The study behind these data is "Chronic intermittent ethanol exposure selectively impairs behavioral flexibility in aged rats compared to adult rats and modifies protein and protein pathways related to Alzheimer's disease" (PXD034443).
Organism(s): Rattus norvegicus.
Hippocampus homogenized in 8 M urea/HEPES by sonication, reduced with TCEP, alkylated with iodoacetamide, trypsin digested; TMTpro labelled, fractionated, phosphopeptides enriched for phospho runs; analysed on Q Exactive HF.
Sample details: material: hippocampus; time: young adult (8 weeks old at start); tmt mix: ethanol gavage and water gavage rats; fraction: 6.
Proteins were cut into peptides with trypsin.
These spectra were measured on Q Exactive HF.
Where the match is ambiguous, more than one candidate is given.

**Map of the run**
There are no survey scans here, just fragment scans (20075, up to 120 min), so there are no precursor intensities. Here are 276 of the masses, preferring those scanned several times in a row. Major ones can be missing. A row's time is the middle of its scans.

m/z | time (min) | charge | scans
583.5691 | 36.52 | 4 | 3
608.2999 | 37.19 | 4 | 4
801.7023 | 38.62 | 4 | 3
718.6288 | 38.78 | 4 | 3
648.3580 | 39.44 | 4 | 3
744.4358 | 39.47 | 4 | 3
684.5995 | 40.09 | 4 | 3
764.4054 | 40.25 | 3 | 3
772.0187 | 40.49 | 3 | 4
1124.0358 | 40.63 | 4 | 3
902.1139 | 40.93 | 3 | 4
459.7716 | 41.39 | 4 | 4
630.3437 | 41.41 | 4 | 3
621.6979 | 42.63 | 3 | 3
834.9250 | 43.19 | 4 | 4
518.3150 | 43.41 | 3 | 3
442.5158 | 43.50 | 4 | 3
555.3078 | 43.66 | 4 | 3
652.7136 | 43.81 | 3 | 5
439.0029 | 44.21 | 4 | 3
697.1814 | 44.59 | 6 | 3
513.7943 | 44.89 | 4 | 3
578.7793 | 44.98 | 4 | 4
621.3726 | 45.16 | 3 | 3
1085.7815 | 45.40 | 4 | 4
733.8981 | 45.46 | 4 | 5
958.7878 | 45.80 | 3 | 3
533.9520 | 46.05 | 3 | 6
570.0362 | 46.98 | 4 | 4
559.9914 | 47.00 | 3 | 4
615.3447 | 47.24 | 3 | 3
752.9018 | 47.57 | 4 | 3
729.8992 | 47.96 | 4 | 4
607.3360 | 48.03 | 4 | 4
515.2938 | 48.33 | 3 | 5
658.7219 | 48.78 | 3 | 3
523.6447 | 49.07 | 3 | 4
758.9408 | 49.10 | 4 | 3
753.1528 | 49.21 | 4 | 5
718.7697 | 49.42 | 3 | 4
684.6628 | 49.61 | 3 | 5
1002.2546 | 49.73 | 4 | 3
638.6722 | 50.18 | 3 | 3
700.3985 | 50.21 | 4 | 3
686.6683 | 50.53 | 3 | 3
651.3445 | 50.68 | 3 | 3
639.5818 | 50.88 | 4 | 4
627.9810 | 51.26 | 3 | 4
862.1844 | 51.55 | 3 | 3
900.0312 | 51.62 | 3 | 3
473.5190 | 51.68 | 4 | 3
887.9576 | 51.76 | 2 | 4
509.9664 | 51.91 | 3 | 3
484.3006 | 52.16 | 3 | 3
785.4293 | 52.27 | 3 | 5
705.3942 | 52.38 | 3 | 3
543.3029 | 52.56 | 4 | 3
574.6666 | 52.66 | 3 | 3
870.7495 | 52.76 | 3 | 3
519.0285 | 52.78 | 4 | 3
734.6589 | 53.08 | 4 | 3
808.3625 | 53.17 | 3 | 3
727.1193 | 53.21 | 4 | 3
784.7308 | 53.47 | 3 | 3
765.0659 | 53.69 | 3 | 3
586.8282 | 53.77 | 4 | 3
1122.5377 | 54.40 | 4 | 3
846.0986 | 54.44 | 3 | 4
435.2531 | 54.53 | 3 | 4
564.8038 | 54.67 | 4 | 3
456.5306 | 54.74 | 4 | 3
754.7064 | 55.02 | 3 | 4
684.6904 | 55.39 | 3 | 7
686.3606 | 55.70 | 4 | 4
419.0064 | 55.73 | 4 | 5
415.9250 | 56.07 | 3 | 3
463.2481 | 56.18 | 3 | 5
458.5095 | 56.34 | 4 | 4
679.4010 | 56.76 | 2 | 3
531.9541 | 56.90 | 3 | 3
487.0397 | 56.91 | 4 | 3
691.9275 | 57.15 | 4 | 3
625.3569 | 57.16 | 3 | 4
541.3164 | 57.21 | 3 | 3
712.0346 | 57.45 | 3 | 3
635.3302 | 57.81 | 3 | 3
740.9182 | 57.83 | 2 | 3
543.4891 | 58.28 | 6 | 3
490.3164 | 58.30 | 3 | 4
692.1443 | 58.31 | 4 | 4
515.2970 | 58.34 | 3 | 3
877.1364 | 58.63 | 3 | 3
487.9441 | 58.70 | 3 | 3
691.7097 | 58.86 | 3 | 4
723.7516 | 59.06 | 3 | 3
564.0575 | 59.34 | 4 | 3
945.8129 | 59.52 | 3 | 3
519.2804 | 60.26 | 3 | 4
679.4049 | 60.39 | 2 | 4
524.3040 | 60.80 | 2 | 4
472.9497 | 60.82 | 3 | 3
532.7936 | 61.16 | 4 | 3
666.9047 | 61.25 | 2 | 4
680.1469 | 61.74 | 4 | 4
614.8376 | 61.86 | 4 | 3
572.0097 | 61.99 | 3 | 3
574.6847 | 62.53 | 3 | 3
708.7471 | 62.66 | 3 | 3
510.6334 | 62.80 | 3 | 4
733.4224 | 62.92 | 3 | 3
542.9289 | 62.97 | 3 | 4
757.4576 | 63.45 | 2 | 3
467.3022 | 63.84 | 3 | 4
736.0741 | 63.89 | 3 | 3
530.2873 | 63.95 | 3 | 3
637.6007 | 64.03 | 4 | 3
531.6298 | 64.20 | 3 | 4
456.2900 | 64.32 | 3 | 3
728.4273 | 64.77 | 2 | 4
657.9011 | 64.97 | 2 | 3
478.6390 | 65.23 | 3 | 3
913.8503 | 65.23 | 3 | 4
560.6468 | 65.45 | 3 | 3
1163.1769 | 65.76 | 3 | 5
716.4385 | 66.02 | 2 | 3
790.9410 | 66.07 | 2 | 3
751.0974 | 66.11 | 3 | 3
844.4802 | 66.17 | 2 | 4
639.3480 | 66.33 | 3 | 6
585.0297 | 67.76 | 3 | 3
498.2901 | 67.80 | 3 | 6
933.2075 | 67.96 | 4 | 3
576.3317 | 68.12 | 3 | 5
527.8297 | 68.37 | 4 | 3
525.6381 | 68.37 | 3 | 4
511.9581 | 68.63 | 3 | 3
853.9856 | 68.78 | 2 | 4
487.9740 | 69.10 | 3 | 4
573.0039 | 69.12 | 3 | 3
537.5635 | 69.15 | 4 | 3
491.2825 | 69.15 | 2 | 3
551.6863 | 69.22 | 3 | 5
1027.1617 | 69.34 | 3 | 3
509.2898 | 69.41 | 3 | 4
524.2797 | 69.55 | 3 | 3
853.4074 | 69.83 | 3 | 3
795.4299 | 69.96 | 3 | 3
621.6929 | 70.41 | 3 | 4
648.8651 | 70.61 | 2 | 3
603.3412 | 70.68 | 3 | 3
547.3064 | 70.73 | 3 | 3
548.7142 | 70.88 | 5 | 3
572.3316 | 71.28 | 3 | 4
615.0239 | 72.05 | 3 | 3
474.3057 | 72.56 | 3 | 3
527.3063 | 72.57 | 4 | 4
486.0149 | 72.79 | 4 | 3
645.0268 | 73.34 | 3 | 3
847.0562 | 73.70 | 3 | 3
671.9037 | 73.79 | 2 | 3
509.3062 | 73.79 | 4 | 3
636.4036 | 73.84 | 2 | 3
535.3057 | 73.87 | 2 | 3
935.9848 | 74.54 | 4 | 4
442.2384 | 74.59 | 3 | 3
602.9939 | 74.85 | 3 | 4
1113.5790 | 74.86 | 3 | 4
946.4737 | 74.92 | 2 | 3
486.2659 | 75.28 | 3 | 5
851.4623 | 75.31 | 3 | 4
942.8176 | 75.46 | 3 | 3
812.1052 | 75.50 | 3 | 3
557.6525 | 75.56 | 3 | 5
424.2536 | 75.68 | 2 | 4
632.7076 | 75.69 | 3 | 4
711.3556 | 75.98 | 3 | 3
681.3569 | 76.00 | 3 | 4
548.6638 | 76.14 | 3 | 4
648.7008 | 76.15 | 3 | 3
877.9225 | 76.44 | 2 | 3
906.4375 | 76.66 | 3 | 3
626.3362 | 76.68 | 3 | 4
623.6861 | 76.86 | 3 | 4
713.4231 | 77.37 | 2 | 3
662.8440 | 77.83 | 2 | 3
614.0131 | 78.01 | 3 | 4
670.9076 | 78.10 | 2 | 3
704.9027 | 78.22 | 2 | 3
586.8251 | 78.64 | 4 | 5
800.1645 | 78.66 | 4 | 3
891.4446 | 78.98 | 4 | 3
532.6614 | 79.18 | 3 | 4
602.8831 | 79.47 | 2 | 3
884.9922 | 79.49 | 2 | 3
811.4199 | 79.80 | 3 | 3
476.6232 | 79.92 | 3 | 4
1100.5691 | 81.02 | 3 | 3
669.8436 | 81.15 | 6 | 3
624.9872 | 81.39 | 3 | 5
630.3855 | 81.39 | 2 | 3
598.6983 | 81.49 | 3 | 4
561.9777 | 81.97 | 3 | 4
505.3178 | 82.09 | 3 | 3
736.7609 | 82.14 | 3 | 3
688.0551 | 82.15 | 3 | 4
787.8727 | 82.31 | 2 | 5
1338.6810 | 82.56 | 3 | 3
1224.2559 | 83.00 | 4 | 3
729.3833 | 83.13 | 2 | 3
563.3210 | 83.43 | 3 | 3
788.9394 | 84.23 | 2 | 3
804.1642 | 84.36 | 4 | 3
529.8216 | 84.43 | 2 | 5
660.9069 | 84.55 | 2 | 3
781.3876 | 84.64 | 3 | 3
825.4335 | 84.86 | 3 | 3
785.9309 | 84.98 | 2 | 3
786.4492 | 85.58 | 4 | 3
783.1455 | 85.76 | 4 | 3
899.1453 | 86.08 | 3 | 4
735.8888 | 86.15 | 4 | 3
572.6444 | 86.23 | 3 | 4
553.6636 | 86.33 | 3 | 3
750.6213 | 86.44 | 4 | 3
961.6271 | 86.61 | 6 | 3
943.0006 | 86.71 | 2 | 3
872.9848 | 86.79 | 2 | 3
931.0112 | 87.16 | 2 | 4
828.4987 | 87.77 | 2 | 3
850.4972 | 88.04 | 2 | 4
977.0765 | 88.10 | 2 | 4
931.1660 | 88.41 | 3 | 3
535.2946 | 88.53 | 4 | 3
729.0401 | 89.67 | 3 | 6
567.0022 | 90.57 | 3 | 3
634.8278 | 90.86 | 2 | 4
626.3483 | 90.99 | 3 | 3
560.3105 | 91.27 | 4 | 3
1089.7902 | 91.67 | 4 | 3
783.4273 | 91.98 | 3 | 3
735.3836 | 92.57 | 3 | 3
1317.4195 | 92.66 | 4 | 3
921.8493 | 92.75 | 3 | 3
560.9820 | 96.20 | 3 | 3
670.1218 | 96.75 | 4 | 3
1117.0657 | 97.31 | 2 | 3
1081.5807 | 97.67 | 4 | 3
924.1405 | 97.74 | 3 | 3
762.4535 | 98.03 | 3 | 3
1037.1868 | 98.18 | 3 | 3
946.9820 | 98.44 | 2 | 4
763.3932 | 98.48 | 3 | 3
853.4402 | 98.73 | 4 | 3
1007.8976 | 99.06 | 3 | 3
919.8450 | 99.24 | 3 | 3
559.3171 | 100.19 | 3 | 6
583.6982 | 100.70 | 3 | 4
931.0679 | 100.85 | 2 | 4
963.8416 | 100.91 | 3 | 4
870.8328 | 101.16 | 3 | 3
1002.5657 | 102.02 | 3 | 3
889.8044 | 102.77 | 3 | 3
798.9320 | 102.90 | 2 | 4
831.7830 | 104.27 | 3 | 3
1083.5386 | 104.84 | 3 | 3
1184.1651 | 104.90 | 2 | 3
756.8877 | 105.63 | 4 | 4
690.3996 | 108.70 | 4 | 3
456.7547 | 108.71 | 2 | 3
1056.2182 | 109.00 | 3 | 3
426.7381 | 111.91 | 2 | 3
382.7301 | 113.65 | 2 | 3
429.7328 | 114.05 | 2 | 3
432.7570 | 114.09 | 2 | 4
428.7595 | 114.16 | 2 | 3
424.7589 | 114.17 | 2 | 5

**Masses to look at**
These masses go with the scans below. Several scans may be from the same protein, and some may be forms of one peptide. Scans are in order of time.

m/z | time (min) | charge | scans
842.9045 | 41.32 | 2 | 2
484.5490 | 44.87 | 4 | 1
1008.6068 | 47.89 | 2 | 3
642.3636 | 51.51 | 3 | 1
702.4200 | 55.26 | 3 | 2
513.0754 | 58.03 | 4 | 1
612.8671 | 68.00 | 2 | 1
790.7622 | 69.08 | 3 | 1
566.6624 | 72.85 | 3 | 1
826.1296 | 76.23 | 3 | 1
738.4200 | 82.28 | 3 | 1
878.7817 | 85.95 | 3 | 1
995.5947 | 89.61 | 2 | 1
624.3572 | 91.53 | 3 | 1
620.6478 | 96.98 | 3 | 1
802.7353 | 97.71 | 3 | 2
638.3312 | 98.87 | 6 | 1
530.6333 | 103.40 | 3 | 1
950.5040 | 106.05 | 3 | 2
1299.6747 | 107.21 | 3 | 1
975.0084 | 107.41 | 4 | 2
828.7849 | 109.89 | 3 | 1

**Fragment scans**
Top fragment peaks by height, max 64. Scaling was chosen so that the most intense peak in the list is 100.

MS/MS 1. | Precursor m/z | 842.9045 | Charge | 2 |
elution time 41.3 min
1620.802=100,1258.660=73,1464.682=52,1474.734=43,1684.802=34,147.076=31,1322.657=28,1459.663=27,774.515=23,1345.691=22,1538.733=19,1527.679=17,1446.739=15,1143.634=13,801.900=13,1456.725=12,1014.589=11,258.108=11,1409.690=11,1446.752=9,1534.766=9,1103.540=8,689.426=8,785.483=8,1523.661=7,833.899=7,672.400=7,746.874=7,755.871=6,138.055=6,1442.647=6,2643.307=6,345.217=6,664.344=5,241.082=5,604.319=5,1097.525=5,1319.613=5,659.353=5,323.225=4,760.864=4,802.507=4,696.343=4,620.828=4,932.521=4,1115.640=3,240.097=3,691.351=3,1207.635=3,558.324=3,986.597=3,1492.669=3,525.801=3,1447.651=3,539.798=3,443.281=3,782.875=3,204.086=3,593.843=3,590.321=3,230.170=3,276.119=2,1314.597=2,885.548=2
Suggested sequence: (tmtpro)-RVEIM(ox)EEDSEQ
Match confidence: 99%
From: Ubiquitin carboxyl-terminal hydrolase (Usp14, Q5U2N2)
Explained peaks: y1+ (147.076), y2-H2O+ (258.108), y2+ (276.119), b6++ (539.798), b7++ (604.319), b3-NH3+ (672.400), b3+ (689.426), b9-H2O++ (696.343), b10-H2O++ (760.864), a4+ (774.515), b4-NH3+ (785.483), b4+ (802.507), precursor-H2O++ (833.899), b5-CH4SO+ (885.548), b5-NH3+ (932.521), b6-CH4SO+ (1014.589), b7-CH4SO+ (1143.634), b7+ (1207.635), b8-CH4SO+ (1258.660), b8+ (1322.657), b9-CH4SO+ (1345.691), b9+ (1409.690), b10-CH4SO+ (1474.734), b10+ (1538.733), precursor+ (1684.802)

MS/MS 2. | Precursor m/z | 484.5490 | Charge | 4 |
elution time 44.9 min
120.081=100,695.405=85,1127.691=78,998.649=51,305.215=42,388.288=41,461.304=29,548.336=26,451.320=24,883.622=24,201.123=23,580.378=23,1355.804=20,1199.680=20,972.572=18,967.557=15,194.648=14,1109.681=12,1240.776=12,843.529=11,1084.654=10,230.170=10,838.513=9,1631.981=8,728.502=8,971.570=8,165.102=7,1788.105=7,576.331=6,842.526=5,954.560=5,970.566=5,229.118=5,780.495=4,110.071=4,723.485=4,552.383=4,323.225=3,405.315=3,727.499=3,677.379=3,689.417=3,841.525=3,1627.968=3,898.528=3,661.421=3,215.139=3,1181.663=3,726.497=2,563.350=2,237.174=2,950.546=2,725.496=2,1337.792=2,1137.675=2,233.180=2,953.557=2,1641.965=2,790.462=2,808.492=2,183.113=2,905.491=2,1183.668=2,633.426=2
Suggested sequence: FK(tmtpro)DLEDK(tmtpro)K(tmtpro)
Match confidence: 99%
From: Ubiquitin carboxyl-terminal hydrolase (Usp14, Q5U2N2)
Explained peaks: imm. F (120.081), DL-CO internal (201.123), DL internal (229.118), whole tag (305.215), y1+ (451.320), K(tmtpro)D internal (548.336), a2+ (552.383), b2-NH3+ (563.350), b2+ (580.378), K(tmtpro)DL internal (661.421), EDK(tmtpro) internal (677.379), b3+ (695.405), a4+ (780.495), K(tmtpro)DLE internal (790.462), b4+ (808.492), y2+ (883.622), y3+ (998.649), y4-H2O+ (1109.681), y4+ (1127.691), y5+ (1240.776), y6-H2O+ (1337.792), y6+ (1355.804), y7+ (1788.105)

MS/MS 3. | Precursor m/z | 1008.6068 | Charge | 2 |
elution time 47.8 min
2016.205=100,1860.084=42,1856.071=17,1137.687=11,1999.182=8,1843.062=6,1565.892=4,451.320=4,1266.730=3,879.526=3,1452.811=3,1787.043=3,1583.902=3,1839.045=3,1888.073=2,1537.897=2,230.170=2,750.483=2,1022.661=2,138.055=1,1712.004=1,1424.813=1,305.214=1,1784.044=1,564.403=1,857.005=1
Suggested sequence: (tmtpro)-RK(tmtpro)EDEWIK(tmtpro)
Match confidence: 99%
From: Ubiquitin carboxyl-terminal hydrolase (Usp14, Q5U2N2)
Explained peaks: whole tag (305.214), y1+ (451.320), y2+ (564.403), y3+ (750.483), y4+ (879.526), b3+ (1022.661), b4+ (1137.687), b5+ (1266.730), a6+ (1424.813), b6+ (1452.811), y7-H2O+ (1537.897), b7+ (1565.892), precursor+ (2016.205)

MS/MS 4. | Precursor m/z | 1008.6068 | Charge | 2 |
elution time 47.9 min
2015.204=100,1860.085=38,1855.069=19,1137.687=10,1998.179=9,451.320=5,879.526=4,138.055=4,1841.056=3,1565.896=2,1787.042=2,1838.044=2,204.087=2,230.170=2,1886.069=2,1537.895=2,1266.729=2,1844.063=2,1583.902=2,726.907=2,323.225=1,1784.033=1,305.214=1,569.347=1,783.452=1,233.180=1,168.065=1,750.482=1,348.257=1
Same precursor as scan 3 and at about the same time. Shared peaks include scan 3's b4+, b5+, b7+, y1+, y3+ and y4+.
Suggested sequence: (tmtpro)-RK(tmtpro)EDEWIK(tmtpro)
Match confidence: 90%
From: Ubiquitin carboxyl-terminal hydrolase (Usp14, Q5U2N2)
Explained peaks: whole tag (305.214), y1+ (451.320), b4++ (569.347), b6++ (726.907), y3+ (750.482), b7++ (783.452), y4+ (879.526), b4+ (1137.687), b5+ (1266.729), y7-H2O+ (1537.895), b7+ (1565.896)

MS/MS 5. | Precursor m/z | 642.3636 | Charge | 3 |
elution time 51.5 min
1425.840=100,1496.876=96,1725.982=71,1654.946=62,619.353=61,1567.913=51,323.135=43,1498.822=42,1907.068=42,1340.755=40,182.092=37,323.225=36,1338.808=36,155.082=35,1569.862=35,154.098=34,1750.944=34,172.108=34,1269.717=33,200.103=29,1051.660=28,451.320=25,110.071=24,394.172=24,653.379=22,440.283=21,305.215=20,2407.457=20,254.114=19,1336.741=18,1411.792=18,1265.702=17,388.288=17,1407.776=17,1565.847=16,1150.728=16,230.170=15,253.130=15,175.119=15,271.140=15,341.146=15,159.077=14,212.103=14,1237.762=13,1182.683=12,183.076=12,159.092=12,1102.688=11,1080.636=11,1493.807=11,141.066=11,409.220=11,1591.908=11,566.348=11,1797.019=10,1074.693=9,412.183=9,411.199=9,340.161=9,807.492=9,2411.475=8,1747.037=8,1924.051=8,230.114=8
Suggested sequence: QAASAASTSVK(tmtpro)PIFSR
Match confidence: 99%
From: NADH dehydrogenase [ubiquinone] 1 alpha subcomplex subunit 6 (Ndufa6, D4A3V2)
Explained peaks: AS-H2O internal (141.066), AS internal (159.077), a2+ (172.108), y1+ (175.119), b2-H2O+ (182.092), b2-NH3+ (183.076), b2+ (200.103), AAS-H2O internal (212.103), AAS internal (230.114), b3-H2O+ (253.130), b3-NH3+ (254.114), b3+ (271.140), whole tag (305.215), b4-H2O+ (340.161), b4-NH3+ (341.146), y3+ (409.220), b5-H2O+ (411.199), b5-NH3+ (412.183), y5+ (619.353), y6+ (1051.660), y7+ (1150.728), y8+ (1237.762), y9+ (1338.808), y10+ (1425.840), y11+ (1496.876), y12+ (1567.913), y13+ (1654.946), y14+ (1725.982), y15+ (1797.019)

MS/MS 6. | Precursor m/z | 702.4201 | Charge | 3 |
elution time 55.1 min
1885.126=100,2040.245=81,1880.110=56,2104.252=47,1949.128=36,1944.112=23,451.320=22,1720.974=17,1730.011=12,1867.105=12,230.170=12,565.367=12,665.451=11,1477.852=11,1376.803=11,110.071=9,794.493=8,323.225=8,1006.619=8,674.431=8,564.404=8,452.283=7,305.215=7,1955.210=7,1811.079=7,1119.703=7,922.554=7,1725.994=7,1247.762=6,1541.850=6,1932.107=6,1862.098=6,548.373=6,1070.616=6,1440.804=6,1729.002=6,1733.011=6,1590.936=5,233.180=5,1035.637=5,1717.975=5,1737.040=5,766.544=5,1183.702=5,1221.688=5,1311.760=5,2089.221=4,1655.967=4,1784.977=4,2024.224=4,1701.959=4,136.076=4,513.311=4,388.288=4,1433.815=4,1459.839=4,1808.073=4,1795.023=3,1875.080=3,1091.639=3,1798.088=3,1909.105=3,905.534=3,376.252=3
Suggested sequence: (tmtpro)-GK(tmtpro)M(ox)ELQETIK(tmtpro)
Match confidence: 90%
From: NADH dehydrogenase [ubiquinone] 1 alpha subcomplex subunit 6 (Ndufa6, D4A3V2)
Explained peaks: whole tag (305.215), y1+ (451.320), y2+ (564.404), y3+ (665.451), a2+ (766.544), y4+ (794.493), y5-NH3+ (905.534), y5+ (922.554), b4-CH4SO+ (1006.619), y6+ (1035.637), b4+ (1070.616), b5-CH4SO+ (1119.703), b5+ (1183.702), b6-CH4SO+ (1247.762), b6+ (1311.760), b7-CH4SO+ (1376.803), b7+ (1440.804), b8-CH4SO+ (1477.852), b8+ (1541.850), b9-CH4SO+ (1590.936), y9-H2O+ (1725.994)

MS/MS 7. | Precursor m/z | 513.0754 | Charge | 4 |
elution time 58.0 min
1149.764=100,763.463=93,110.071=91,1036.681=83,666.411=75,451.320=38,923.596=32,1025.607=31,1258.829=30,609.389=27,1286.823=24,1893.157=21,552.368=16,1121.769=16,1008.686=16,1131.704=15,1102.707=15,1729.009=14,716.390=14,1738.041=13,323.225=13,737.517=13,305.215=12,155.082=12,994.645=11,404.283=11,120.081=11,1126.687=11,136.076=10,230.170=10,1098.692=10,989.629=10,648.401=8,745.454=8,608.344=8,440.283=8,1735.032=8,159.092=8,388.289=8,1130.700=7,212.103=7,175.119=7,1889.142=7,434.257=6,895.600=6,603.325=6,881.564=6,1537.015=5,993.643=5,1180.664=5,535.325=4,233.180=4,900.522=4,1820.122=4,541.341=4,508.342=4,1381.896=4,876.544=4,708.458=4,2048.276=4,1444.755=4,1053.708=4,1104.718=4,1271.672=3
Suggested sequence: (tmtpro)-K(tmtpro)WLLHPGGTK(tmtpro)
Match confidence: 99%
From: Reelin (Reln, P58751)
Explained peaks: imm. H (110.071), PG internal (155.082), imm. W (159.092), PGG internal (212.103), whole tag (305.215), y1+ (451.320), y2+ (552.368), y3+ (609.389), y4-H2O+ (648.401), y4+ (666.411), b1+ (737.517), y5-H2O+ (745.454), y5+ (763.463), a2+ (895.600), y6+ (900.522), b2+ (923.596), a3+ (1008.686), b3+ (1036.681), a4+ (1121.769), y8+ (1126.687), b4+ (1149.764), a5+ (1258.829), b5+ (1286.823)

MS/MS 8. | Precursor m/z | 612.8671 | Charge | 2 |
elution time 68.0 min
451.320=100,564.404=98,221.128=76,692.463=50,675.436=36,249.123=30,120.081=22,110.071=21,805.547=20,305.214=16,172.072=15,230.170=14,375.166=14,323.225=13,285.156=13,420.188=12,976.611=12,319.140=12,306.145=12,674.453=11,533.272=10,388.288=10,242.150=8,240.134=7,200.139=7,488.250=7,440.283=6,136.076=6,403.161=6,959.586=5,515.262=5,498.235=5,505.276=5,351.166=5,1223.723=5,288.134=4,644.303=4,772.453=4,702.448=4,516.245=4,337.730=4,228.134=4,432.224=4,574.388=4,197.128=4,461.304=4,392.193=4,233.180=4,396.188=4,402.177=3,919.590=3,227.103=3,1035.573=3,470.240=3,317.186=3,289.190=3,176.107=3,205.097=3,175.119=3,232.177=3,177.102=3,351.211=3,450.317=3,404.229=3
Suggested sequence: TFGNLQLK(tmtpro)
Match confidence: 99%
From: Glutamate receptor ionotropic, NMDA 2B (Grin2b, Q00960)
Explained peaks: imm. F (120.081), GN internal (172.072), FG-CO internal (177.102), NL-CO internal (200.139), FG internal (205.097), a2+ (221.128), NL internal (228.134), LQ internal (242.150), b2+ (249.123), GNL internal (285.156), b3-H2O+ (288.134), whole tag (305.214), b3+ (306.145), FGN internal (319.140), a4+ (392.193), b4-H2O+ (402.177), b4-NH3+ (403.161), b4+ (420.188), FGNL internal (432.224), y1+ (451.320), a5+ (505.276), b5-H2O+ (515.262), b5-NH3+ (516.245), b5+ (533.272), y2+ (564.404), b6-NH3+ (644.303), y3-H2O+ (674.453), y3-NH3+ (675.436), y3+ (692.463), y4+ (805.547), y5+ (919.590), y6-NH3+ (959.586), y6+ (976.611)

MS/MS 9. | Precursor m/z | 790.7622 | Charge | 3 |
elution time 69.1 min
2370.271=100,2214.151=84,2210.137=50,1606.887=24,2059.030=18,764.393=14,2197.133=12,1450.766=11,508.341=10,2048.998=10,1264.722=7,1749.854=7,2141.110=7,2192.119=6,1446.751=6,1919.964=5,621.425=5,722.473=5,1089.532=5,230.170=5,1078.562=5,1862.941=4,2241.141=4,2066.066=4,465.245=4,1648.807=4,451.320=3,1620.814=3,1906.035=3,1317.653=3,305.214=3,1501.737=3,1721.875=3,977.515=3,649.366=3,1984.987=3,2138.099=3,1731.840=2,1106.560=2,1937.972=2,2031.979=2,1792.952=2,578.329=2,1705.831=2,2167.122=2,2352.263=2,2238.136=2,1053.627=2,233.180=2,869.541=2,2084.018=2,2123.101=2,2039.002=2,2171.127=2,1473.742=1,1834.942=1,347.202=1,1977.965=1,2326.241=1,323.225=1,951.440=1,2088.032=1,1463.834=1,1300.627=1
Suggested sequence: (tmtpro)-C(cam)LADGREPGGPSFTIGK(tmtpro)
Match confidence: 99%
From: Glutamate receptor ionotropic, NMDA 2B (Grin2b, Q00960)
Explained peaks: whole tag (305.214), y1+ (451.320), b1+ (465.245), y2+ (508.341), b2+ (578.329), y3+ (621.425), b3+ (649.366), y4+ (722.473), b4+ (764.393), y5+ (869.541), b6+ (977.515), y7+ (1053.627), a7+ (1078.562), b7-NH3+ (1089.532), b7+ (1106.560), y10+ (1264.722), b10-NH3+ (1300.627), b10+ (1317.653), a12+ (1473.742), b12+ (1501.737), y13+ (1606.887), a13+ (1620.814), b13+ (1648.807), b14-H2O+ (1731.840), b14+ (1749.854), y15+ (1792.952), a15+ (1834.942), b15+ (1862.941), y16+ (1906.035), b16+ (1919.964), precursor+ (2370.271)

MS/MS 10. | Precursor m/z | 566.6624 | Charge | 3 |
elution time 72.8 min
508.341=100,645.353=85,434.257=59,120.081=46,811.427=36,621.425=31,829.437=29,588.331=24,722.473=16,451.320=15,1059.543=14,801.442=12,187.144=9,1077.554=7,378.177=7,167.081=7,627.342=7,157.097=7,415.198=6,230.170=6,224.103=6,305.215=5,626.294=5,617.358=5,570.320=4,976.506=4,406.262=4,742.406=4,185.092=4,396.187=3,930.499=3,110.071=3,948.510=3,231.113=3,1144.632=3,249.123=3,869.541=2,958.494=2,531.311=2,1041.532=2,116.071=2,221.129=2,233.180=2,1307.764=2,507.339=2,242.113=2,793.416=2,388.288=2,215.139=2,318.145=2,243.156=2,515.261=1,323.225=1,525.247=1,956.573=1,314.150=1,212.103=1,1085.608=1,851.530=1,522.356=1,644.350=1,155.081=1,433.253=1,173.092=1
Against scan 9, the neutral mass is about 672.30 Da lighter. The peaks in common include that scan's y1+, y2+, y3+, y4+ and y5+. Moved by the same mass: scan 9's b7+ to 434.257 (b1+ here), b10+ to 645.353 (b4+ here), b12+ to 829.437 (b6+ here), b13+ to 976.506 (b7+ here), b14+ to 1077.554 (b8+ here).
Suggested sequence: (tmtpro)-EPGGPSFTIGK(tmtpro)
Match confidence: 99%
From: Glutamate receptor ionotropic, NMDA 2B (Grin2b, Q00960)
Explained peaks: imm. F (120.081), PG internal (155.081), PS-CO internal (157.097), PS-H2O internal (167.081), PS internal (185.092), TI-CO internal (187.144), PGG internal (212.103), TI internal (215.139), FT-CO internal (221.129), GPS-H2O internal (224.103), FT-H2O internal (231.113), GPS internal (242.113), FT internal (249.123), whole tag (305.215), PGGPS internal (396.187), a1+ (406.262), b1+ (434.257), y1+ (451.320), y2+ (508.341), b2+ (531.311), b3-H2O+ (570.320), b3+ (588.331), a4+ (617.358), y3+ (621.425), b4-H2O+ (627.342), b4+ (645.353), y4+ (722.473), b5+ (742.406), a6+ (801.442), b6-H2O+ (811.427), b6+ (829.437), y5-H2O+ (851.530), y5+ (869.541), a7+ (948.510), y6+ (956.573), b7-H2O+ (958.494), b7+ (976.506), b8-H2O+ (1059.543), b8+ (1077.554)

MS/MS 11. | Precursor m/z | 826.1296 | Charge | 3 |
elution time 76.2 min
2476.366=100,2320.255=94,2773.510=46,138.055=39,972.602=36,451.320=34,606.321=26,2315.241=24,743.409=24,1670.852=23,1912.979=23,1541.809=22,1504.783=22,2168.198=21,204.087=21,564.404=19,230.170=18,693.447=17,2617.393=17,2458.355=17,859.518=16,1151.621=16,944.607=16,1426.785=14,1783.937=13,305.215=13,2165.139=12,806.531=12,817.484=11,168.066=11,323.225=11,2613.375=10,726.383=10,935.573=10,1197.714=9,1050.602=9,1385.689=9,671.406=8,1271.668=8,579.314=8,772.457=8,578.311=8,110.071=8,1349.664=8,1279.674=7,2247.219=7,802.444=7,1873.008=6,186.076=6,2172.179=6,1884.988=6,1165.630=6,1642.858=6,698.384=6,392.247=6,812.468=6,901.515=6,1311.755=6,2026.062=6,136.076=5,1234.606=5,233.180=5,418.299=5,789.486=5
Suggested sequence: VVAVHLHQTVQVDDELEIK(tmtpro)
Match confidence: 90%
From: Integrator complex subunit 11 (Ints11, Q3MHC2)
Explained peaks: imm. H (110.071), whole tag (305.215), y1+ (451.320), y2+ (564.404), y3+ (693.447), y4+ (806.531), y5+ (935.573), y6+ (1050.602), y7+ (1165.630), b12+ (1311.755), b13+ (1426.785), b14+ (1541.809), a15+ (1642.858), b15+ (1670.852), b16+ (1783.937), a17+ (1884.988), b17+ (1912.979), b18+ (2026.062), precursor+ (2476.366)

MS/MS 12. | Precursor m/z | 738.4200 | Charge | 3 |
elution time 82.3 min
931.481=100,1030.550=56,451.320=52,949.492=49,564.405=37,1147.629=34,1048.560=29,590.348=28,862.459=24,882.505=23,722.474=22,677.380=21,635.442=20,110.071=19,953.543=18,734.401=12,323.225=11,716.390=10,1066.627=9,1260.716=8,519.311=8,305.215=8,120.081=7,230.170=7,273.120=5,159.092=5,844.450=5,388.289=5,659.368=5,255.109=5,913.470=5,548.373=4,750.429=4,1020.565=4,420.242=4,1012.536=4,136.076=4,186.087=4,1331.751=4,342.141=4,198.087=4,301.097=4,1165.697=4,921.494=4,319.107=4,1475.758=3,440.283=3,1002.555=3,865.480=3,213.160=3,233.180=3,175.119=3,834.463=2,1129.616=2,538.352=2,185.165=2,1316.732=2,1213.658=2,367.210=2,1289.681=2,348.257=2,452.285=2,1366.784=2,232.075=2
Suggested sequence: (tmtpro)-DVASGQSVVLAC(cam)SALK(tmtpro)
Match confidence: 99%
From: Probable gluconokinase (Idnk, Q32PY9)
Explained peaks: VL-CO internal (185.165), GQ internal (186.087), VL internal (213.160), AC(cam) internal (232.075), SGQ-H2O internal (255.109), SGQ internal (273.120), AC(cam)S-H2O internal (301.097), whole tag (305.215), AC(cam)S internal (319.107), b1+ (420.242), y1+ (451.320), b2+ (519.311), y2+ (564.405), b3+ (590.348), y3+ (635.442), b4-H2O+ (659.368), b4+ (677.380), b5-H2O+ (716.390), y4+ (722.474), b5+ (734.401), a6+ (834.463), b6-H2O+ (844.450), b6+ (862.459), y5-NH3+ (865.480), y5+ (882.505), a7+ (921.494), b7-H2O+ (931.481), b7+ (949.492), y6+ (953.543), a8+ (1020.565), b8-H2O+ (1030.550), b8+ (1048.560), y7+ (1066.627), b9-H2O+ (1129.616), b9+ (1147.629), y8+ (1165.697), b10+ (1260.716), b11+ (1331.751)

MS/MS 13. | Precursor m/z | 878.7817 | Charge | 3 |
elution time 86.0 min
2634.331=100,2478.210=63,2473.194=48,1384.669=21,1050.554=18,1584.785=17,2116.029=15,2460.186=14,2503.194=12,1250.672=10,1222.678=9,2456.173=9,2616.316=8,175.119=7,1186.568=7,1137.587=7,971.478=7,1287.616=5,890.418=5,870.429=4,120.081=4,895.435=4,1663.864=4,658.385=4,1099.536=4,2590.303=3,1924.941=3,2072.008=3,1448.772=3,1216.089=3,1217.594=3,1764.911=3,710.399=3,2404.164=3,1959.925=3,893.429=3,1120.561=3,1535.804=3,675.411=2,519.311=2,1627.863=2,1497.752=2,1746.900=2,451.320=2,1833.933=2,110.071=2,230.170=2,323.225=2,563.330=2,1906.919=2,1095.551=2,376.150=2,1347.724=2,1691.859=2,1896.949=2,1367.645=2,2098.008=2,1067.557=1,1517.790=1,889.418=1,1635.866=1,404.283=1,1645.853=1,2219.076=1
Suggested sequence: (tmtpro)-VDRPYDSLPTSQTC(cam)FFQLR
Match confidence: 99%
From: HECT and RLD domain containing E3 ubiquitin protein ligase family member 1 (Herc1, A0A0G2JTT6)
Explained peaks: imm. F (120.081), y1+ (175.119), PYD internal (376.150), b1+ (404.283), b2+ (519.311), y4+ (563.330), b3-NH3+ (658.385), b3+ (675.411), y5+ (710.399), y6+ (870.429), y7+ (971.478), b6+ (1050.554), y8+ (1099.536), b7-NH3+ (1120.561), b7+ (1137.587), y9+ (1186.568), a8+ (1222.678), b8+ (1250.672), y10+ (1287.616), b9+ (1347.724), y11-NH3+ (1367.645), y11+ (1384.669), b10+ (1448.772), y12+ (1497.752), b11-H2O+ (1517.790), b11+ (1535.804), y13+ (1584.785), a12+ (1635.866), b12-H2O+ (1645.853), b12+ (1663.864), b13-H2O+ (1746.900), b13+ (1764.911), a14+ (1896.949), b14-H2O+ (1906.919), b14+ (1924.941), y16+ (1959.925), b15+ (2072.008), y17-H2O+ (2098.008), y17+ (2116.029), b16+ (2219.076), precursor+ (2634.331)

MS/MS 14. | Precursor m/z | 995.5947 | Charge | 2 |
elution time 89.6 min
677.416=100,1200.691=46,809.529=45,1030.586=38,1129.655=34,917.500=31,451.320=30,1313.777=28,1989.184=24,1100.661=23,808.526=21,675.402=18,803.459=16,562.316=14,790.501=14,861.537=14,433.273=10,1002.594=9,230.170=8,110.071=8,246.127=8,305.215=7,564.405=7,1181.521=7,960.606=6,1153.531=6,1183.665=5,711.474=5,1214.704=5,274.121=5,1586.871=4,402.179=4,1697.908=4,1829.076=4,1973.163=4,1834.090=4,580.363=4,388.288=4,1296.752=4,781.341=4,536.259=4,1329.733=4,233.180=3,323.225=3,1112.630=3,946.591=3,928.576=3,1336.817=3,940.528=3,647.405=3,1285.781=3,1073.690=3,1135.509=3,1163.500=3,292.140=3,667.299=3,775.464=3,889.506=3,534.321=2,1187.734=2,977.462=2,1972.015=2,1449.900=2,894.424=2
Suggested sequence: (tmtpro)-QELQNLVAIPEK(tmtpro)
Match confidence: 99%
From: bMERB domain-containing protein 1 (Bmerb1, Q5FVJ5)
Explained peaks: whole tag (305.215), b1+ (433.273), y1+ (451.320), a2+ (534.321), b2+ (562.316), y2+ (580.363), a3+ (647.405), b3+ (675.402), y3+ (677.416), a4+ (775.464), y4+ (790.501), b4+ (803.459), y5+ (861.537), a5+ (889.506), b5+ (917.500), y6+ (960.606), a6+ (1002.594), b6+ (1030.586), y7+ (1073.690), b7-NH3+ (1112.630), b7+ (1129.655), b8-NH3+ (1183.665), y8+ (1187.734), b8+ (1200.691), a9+ (1285.781), b9-NH3+ (1296.752), b9+ (1313.777)

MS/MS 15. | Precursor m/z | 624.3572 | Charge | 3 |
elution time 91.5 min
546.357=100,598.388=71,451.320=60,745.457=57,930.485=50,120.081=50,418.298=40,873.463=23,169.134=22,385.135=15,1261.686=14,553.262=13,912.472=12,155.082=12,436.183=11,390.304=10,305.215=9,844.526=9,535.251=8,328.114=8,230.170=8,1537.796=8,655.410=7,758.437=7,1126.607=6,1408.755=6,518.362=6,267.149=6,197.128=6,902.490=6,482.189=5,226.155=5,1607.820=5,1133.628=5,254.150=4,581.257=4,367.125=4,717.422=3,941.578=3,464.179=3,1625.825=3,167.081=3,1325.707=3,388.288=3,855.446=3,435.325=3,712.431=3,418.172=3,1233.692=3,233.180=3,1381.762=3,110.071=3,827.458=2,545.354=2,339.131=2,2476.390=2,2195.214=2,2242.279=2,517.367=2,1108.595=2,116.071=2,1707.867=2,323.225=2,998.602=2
Suggested sequence: (tmtpro)-IQPN(deam)DGPVFFK(tmtpro)
Match confidence: 98%
From: CB1 cannabinoid receptor-interacting protein 1 (Cnrip1, Q5M7A7)
Explained peaks: imm. F (120.081), GP internal (155.082), PV-CO internal (169.134), PV internal (197.128), GPV internal (254.150), whole tag (305.215), PN(deam)D internal (328.114), PN(deam)DG internal (385.135), a1+ (390.304), b1+ (418.298), y1+ (451.320), PN(deam)DGP internal (482.189), a2+ (518.362), b2+ (546.357), PN(deam)DGPV internal (581.257), y2+ (598.388), y3+ (745.457), b4+ (758.437), y4+ (844.526), b5-H2O+ (855.446), b5+ (873.463), a6+ (902.490), b6-H2O+ (912.472), b6+ (930.485), y5+ (941.578), y6+ (998.602), b8-H2O+ (1108.595), b8+ (1126.607), y9+ (1325.707)

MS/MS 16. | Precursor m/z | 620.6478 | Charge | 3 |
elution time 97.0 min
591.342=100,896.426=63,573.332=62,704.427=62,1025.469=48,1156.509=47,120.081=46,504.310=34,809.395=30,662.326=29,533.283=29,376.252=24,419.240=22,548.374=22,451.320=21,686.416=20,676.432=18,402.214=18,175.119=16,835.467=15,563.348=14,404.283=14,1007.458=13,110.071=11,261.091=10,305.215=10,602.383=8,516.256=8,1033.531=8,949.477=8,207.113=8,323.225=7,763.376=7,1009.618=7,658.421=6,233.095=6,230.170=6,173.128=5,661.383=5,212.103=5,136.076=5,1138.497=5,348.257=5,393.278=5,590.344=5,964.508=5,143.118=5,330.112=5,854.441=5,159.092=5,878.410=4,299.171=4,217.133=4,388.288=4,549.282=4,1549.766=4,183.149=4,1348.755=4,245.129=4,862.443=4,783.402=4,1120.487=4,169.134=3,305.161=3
Suggested sequence: (tmtpro)-AQSIMESFENPFR
Match confidence: 99%
From: Exosome complex component 10 (Exosc10, D4A1X2)
Explained peaks: imm. F (120.081), y1+ (175.119), NP internal (212.103), PF-CO internal (217.133), ME-CO internal (233.095), PF internal (245.129), ME internal (261.091), y2-NH3+ (305.161), whole tag (305.215), a1+ (348.257), b1+ (376.252), y3-NH3+ (402.214), y3+ (419.240), b2+ (504.310), y4-NH3+ (516.256), y4+ (533.283), a3+ (563.348), b3-H2O+ (573.332), b3+ (591.342), y5+ (662.326), a4+ (676.432), b4-H2O+ (686.416), b4+ (704.427), y6+ (809.395), b5+ (835.467), y7-H2O+ (878.410), y7+ (896.426), b6+ (964.508), y8-H2O+ (1007.458), y8+ (1025.469), b7-H2O+ (1033.531), y9-H2O+ (1138.497), y9+ (1156.509)

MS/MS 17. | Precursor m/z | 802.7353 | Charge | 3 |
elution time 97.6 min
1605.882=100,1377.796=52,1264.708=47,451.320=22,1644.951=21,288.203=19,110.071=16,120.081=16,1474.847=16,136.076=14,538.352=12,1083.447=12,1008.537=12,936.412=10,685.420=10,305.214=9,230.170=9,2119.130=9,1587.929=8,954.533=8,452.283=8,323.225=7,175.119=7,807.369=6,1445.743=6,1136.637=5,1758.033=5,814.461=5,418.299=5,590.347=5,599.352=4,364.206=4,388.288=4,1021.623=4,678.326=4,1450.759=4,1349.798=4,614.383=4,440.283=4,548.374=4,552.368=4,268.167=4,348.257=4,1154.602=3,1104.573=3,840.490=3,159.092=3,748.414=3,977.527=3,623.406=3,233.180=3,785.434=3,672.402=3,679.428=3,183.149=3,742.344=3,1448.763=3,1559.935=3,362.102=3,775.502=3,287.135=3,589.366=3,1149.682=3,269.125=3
Suggested sequence: (tmtpro)-DEEEEM(ox)MEVLLDATK(tmtpro)
Match confidence: 85%
From: Tenascin-R (Tnr, Q05546)
Explained peaks: whole tag (305.214), y1+ (451.320), y2+ (552.368), y3+ (623.406), b3+ (678.326), b4+ (807.369), b5+ (936.412), b6+ (1083.447)

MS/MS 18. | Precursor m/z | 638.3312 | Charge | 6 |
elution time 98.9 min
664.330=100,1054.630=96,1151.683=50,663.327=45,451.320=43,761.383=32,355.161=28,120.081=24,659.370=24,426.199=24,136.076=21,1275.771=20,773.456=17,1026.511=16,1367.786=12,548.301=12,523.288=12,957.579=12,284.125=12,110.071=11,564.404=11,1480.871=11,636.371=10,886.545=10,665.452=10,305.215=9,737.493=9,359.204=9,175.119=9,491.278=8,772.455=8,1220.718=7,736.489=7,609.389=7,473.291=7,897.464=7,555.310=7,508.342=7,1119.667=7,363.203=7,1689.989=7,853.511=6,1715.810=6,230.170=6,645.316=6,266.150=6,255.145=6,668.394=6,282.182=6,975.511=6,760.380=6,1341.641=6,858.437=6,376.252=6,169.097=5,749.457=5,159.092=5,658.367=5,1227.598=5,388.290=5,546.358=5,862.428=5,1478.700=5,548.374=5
Suggested sequence: (tmtpro)-M(ox)ALIQMGSVEEAVQALIELHNHDLGENHHLR
Match confidence: 90%
From: Polypyrimidine tract-binding protein 1 (Ptbp1, Q00438)
Explained peaks: imm. H (110.071), y1+ (175.119), whole tag (305.215), b2+ (523.288), b3+ (636.371), b4+ (749.457), y7+ (862.428), y8+ (975.511), y10+ (1227.598), y11+ (1341.641), y12+ (1478.700)
Probable co-eluting peptide: (tmtpro)-ADGDPPPAILWLSPR (3+, m/z 637.02): y3+ (359.204), b2+ (491.278), b3+ (548.301), y5+ (658.367), b4+ (663.327), b5+ (760.380)

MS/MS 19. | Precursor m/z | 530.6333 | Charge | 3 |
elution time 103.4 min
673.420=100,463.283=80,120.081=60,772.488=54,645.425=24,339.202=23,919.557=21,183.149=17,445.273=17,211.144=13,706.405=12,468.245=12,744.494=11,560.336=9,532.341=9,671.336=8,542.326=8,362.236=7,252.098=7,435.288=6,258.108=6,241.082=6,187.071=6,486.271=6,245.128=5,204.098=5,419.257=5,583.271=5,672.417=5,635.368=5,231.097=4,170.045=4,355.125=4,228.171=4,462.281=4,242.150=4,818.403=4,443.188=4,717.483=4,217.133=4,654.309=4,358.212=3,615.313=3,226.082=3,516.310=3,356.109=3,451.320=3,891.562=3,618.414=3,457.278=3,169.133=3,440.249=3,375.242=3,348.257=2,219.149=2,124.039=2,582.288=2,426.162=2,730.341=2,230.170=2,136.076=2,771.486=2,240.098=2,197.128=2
Suggested sequence: (tmtpro)-GTPLVFPLQENA
Match confidence: 99%
From: Sodium/hydrogen exchanger (Slc9a7, A0ABK0LXD6)
Explained peaks: imm. F (120.081), PL-CO internal (183.149), y2-NH3+ (187.071), y2+ (204.098), PL internal (211.144), FP-CO internal (217.133), QE-H2O internal (240.098), LQ internal (242.150), FP internal (245.128), QE internal (258.108), PLQ internal (339.202), FPL internal (358.212), b1+ (362.236), a2+ (435.288), y4-H2O+ (443.188), b2-H2O+ (445.273), PLVF internal (457.278), b2+ (463.283), PLQE internal (468.245), FPLQ internal (486.271), a3+ (532.341), b3-H2O+ (542.326), b3+ (560.336), PLQEN internal (582.288), a4+ (645.425), y6-NH3+ (654.309), y6+ (671.336), b4+ (673.420), a5+ (744.494), b5+ (772.488), y7+ (818.403), a6+ (891.562), b6+ (919.557)

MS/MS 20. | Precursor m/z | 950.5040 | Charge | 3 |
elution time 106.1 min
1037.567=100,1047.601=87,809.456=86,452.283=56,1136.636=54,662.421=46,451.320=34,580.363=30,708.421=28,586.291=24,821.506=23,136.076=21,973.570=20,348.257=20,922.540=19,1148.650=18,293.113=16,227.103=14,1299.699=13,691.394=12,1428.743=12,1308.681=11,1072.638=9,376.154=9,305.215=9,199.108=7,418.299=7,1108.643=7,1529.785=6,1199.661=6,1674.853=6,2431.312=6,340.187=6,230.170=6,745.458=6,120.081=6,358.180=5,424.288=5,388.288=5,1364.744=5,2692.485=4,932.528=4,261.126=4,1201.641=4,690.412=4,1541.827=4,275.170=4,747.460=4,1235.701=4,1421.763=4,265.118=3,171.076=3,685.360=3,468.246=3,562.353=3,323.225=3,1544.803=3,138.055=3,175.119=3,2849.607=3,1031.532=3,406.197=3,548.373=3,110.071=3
Suggested sequence: (tmtpro)-FPLM(ox)LDVYELC(cam)TPELQEK(tmtpro)
Match confidence: 99%
From: Ubiquitin carboxyl-terminal hydrolase (Usp14, Q5U2N2)
Explained peaks: imm. F (120.081), imm. Y (136.076), TP internal (199.108), PE internal (227.103), LM(ox) internal (261.126), YE-CO internal (265.118), YE internal (293.113), whole tag (305.215), PEL internal (340.187), PLM(ox) internal (358.180), M(ox)LD internal (376.154), YEL internal (406.197), a1+ (424.288), y1+ (451.320), b1+ (452.283), PELQ internal (468.246), y2-H2O+ (562.353), y2+ (580.363), PLM(ox)LD internal (586.291), b3+ (662.421), PLM(ox)LDV internal (685.360), y3-H2O+ (690.412), y3-NH3+ (691.394), y3+ (708.421), b4-CH4SO+ (745.458), b4+ (809.456), y4+ (821.506), b5+ (922.540), b6-CH4SO+ (973.570), b6+ (1037.567), y6+ (1047.601), b7-CH4SO+ (1072.638), a7+ (1108.643), b7+ (1136.636), y7+ (1148.650), b8-CH4SO+ (1235.701), b8+ (1299.699), y8+ (1308.681), b9-CH4SO+ (1364.744), y9+ (1421.763), b9+ (1428.743), b10+ (1541.827)

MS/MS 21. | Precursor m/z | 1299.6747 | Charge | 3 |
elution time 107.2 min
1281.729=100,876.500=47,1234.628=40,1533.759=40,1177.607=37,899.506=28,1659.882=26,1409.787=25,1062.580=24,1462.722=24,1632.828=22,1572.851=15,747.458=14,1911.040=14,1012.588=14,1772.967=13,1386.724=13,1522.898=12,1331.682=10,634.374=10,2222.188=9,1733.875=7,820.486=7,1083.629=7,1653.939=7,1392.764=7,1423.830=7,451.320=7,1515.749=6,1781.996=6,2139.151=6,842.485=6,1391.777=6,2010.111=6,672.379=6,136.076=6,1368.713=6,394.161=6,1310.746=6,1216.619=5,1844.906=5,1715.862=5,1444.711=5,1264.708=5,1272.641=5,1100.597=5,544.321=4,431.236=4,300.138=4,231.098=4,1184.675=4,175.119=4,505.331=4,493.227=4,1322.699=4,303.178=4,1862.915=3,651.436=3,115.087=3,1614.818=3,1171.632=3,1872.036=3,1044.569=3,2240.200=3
Suggested sequence: (tmtpro)-SIELEWDGPMAVTEYVISYQPTALGGLQLQQR
Match confidence: 99%
From: a variant or close relative of Tenascin-R (Tnr, Q05546)
Explained peaks: imm. Y (136.076), y1+ (175.119), TE internal (231.098), PMA internal (300.138), y2+ (303.178), TEY internal (394.161), y3+ (431.236), VTEY internal (493.227), b2+ (505.331), y4+ (544.321), b3+ (634.374), y5+ (672.379), b4+ (747.458), y7+ (842.485), b5+ (876.500), y8+ (899.506), y9+ (1012.588), b6-H2O+ (1044.569), b6+ (1062.580), y10+ (1083.629), b7+ (1177.607), y11+ (1184.675), b8-H2O+ (1216.619), b8+ (1234.628), y12-NH3+ (1264.708), y12+ (1281.729), b9+ (1331.682), y13-H2O+ (1391.777), y13-NH3+ (1392.764), y13+ (1409.787), b10-H2O+ (1444.711), b10+ (1462.722), b11-H2O+ (1515.749), b11+ (1533.759), y14+ (1572.851), b12-H2O+ (1614.818), b12+ (1632.828), y15+ (1659.882), b13-H2O+ (1715.862), b13+ (1733.875), y16+ (1772.967), b14-H2O+ (1844.906), b14+ (1862.915), y17+ (1872.036)

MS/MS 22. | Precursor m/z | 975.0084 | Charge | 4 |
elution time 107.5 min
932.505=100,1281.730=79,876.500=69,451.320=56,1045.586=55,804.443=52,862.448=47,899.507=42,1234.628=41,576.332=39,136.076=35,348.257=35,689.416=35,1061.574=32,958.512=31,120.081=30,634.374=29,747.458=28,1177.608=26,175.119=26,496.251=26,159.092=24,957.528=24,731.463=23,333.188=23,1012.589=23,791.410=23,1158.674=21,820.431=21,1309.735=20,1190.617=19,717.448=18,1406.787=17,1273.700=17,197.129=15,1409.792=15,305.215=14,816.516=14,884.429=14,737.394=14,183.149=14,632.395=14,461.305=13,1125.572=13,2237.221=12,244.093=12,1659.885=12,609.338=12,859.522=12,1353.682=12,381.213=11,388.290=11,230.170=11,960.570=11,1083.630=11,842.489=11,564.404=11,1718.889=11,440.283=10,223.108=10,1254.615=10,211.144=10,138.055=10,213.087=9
The same neutral mass as scan 21, in a different charge state and at about the same time. Shared peaks include that scan's y1+, y7+, y8+, y9+, y10+, y12+, y13+ and y15+.
Suggested sequence: (tmtpro)-SIELEWDGPMAVTEYVISYQPTALGGLQLQQR
Match confidence: 90%
From: a variant or close relative of Tenascin-R (Tnr, Q05546)
Explained peaks: imm. Y (136.076), imm. W (159.092), y1+ (175.119), whole tag (305.215), b3+ (634.374), b4+ (747.458), y7+ (842.489), b5+ (876.500), y8+ (899.507), y9+ (1012.589), y10+ (1083.630), b7+ (1177.608), b8+ (1234.628), y12+ (1281.730), y13+ (1409.792), y15+ (1659.885)

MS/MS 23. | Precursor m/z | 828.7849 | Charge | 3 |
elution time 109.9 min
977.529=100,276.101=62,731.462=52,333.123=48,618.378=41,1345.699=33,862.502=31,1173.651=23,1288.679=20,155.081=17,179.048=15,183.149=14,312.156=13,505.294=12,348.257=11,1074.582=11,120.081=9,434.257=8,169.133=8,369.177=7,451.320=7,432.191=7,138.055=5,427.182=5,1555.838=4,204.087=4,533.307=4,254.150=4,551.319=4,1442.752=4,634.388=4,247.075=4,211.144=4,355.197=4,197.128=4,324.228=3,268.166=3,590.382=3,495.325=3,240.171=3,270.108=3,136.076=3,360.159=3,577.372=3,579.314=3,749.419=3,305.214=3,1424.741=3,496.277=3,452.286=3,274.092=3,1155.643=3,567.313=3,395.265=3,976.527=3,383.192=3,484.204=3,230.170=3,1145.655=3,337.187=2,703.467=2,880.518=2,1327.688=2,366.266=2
Suggested sequence: (tmtpro)-EALLMDPVDGPILASLLVGPC(cam)
Match confidence: 99%
From: Small G protein signaling modulator 1 (Sgsm1, A0A8I6A6E1)
Explained peaks: GP internal (155.081), PV-CO internal (169.133), y1+ (179.048), PI-CO internal (183.149), PV internal (197.128), PI internal (211.144), MD internal (247.075), VGP internal (254.150), GPI internal (268.166), DGP internal (270.108), y2+ (276.101), whole tag (305.214), DPV internal (312.156), PIL internal (324.228), y3+ (333.123), LMD internal (360.159), PVDG internal (369.177), DGPI internal (383.192), PILA internal (395.265), DPVD internal (427.182), y4+ (432.191), b1+ (434.257), b2+ (505.294), PVDGPI internal (579.314), a3+ (590.382), b3+ (618.378), a4+ (703.467), b4+ (731.462), b5+ (862.502), b6+ (977.529), b7+ (1074.582), a8+ (1145.655), b8-H2O+ (1155.643), b8+ (1173.651), b9+ (1288.679), b10-H2O+ (1327.688), b10+ (1345.699), b11-H2O+ (1424.741), b11+ (1442.752), b12+ (1555.838)

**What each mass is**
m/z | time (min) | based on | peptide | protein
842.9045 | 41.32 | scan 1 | (tmtpro)-RVEIM(ox)EEDSEQ | Usp14
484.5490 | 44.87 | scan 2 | FK(tmtpro)DLEDK(tmtpro)K(tmtpro) | Usp14
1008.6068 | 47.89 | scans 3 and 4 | (tmtpro)-RK(tmtpro)EDEWIK(tmtpro) | Usp14
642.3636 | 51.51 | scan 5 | QAASAASTSVK(tmtpro)PIFSR | Ndufa6
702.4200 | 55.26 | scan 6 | (tmtpro)-GK(tmtpro)M(ox)ELQETIK(tmtpro) | Ndufa6
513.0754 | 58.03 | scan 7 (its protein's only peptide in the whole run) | (tmtpro)-K(tmtpro)WLLHPGGTK(tmtpro) | Reln (rests on one peptide)
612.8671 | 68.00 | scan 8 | TFGNLQLK(tmtpro) | Grin2b
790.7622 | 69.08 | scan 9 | (tmtpro)-C(cam)LADGREPGGPSFTIGK(tmtpro) | Grin2b
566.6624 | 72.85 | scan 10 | (tmtpro)-EPGGPSFTIGK(tmtpro) | Grin2b
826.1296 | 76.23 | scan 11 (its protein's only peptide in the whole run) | VVAVHLHQTVQVDDELEIK(tmtpro) | Ints11 (rests on one peptide)
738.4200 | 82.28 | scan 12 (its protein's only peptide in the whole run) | (tmtpro)-DVASGQSVVLAC(cam)SALK(tmtpro) | Idnk (rests on one peptide)
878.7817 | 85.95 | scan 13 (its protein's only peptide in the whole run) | (tmtpro)-VDRPYDSLPTSQTC(cam)FFQLR | Herc1 (rests on one peptide)
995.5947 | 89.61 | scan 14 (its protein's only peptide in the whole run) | (tmtpro)-QELQNLVAIPEK(tmtpro) | Bmerb1 (rests on one peptide)
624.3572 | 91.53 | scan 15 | (tmtpro)-IQPN(deam)DGPVFFK(tmtpro) | Cnrip1
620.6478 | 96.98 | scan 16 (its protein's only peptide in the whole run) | (tmtpro)-AQSIMESFENPFR | Exosc10 (rests on one peptide)
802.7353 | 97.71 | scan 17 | (tmtpro)-DEEEEM(ox)MEVLLDATK(tmtpro) | Tnr
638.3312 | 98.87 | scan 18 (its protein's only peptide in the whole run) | (tmtpro)-M(ox)ALIQMGSVEEAVQALIELHNHDLGENHHLR | Ptbp1 (rests on one peptide)
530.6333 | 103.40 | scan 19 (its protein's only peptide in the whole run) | (tmtpro)-GTPLVFPLQENA | Slc9a7 (rests on one peptide)
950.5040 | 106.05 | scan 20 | (tmtpro)-FPLM(ox)LDVYELC(cam)TPELQEK(tmtpro) | Usp14
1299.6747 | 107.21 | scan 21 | (tmtpro)-SIELEWDGPMAVTEYVISYQPTALGGLQLQQR | a variant or close relative of Tnr
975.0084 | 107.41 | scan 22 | (tmtpro)-SIELEWDGPMAVTEYVISYQPTALGGLQLQQR | a variant or close relative of Tnr
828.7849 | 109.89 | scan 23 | (tmtpro)-EALLMDPVDGPILASLLVGPC(cam) | Sgsm1

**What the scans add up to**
- Scans 1, 2, 3, 4 and 20: 4 peptides of Ubiquitin carboxyl-terminal hydrolase (Usp14, Q5U2N2). These scans cover residues 349-366, 374-381, 441-448 and 483-493 of its 493 residues.
- Scans 5 and 6: 2 peptides of NADH dehydrogenase [ubiquinone] 1 alpha subcomplex subunit 6 (Ndufa6, D4A3V2). These scans cover residues 10-25 and 88-97 of its 130 residues.
- Scans 8, 9 and 10: 3 peptides of Glutamate receptor ionotropic, NMDA 2B (Grin2b, Q00960). These scans cover residues 588-604 and 969-976 of its 1482 residues.
- Scans 17, 21 and 22: 2 peptides of Tenascin-R (Tnr, Q05546) or of its close relatives.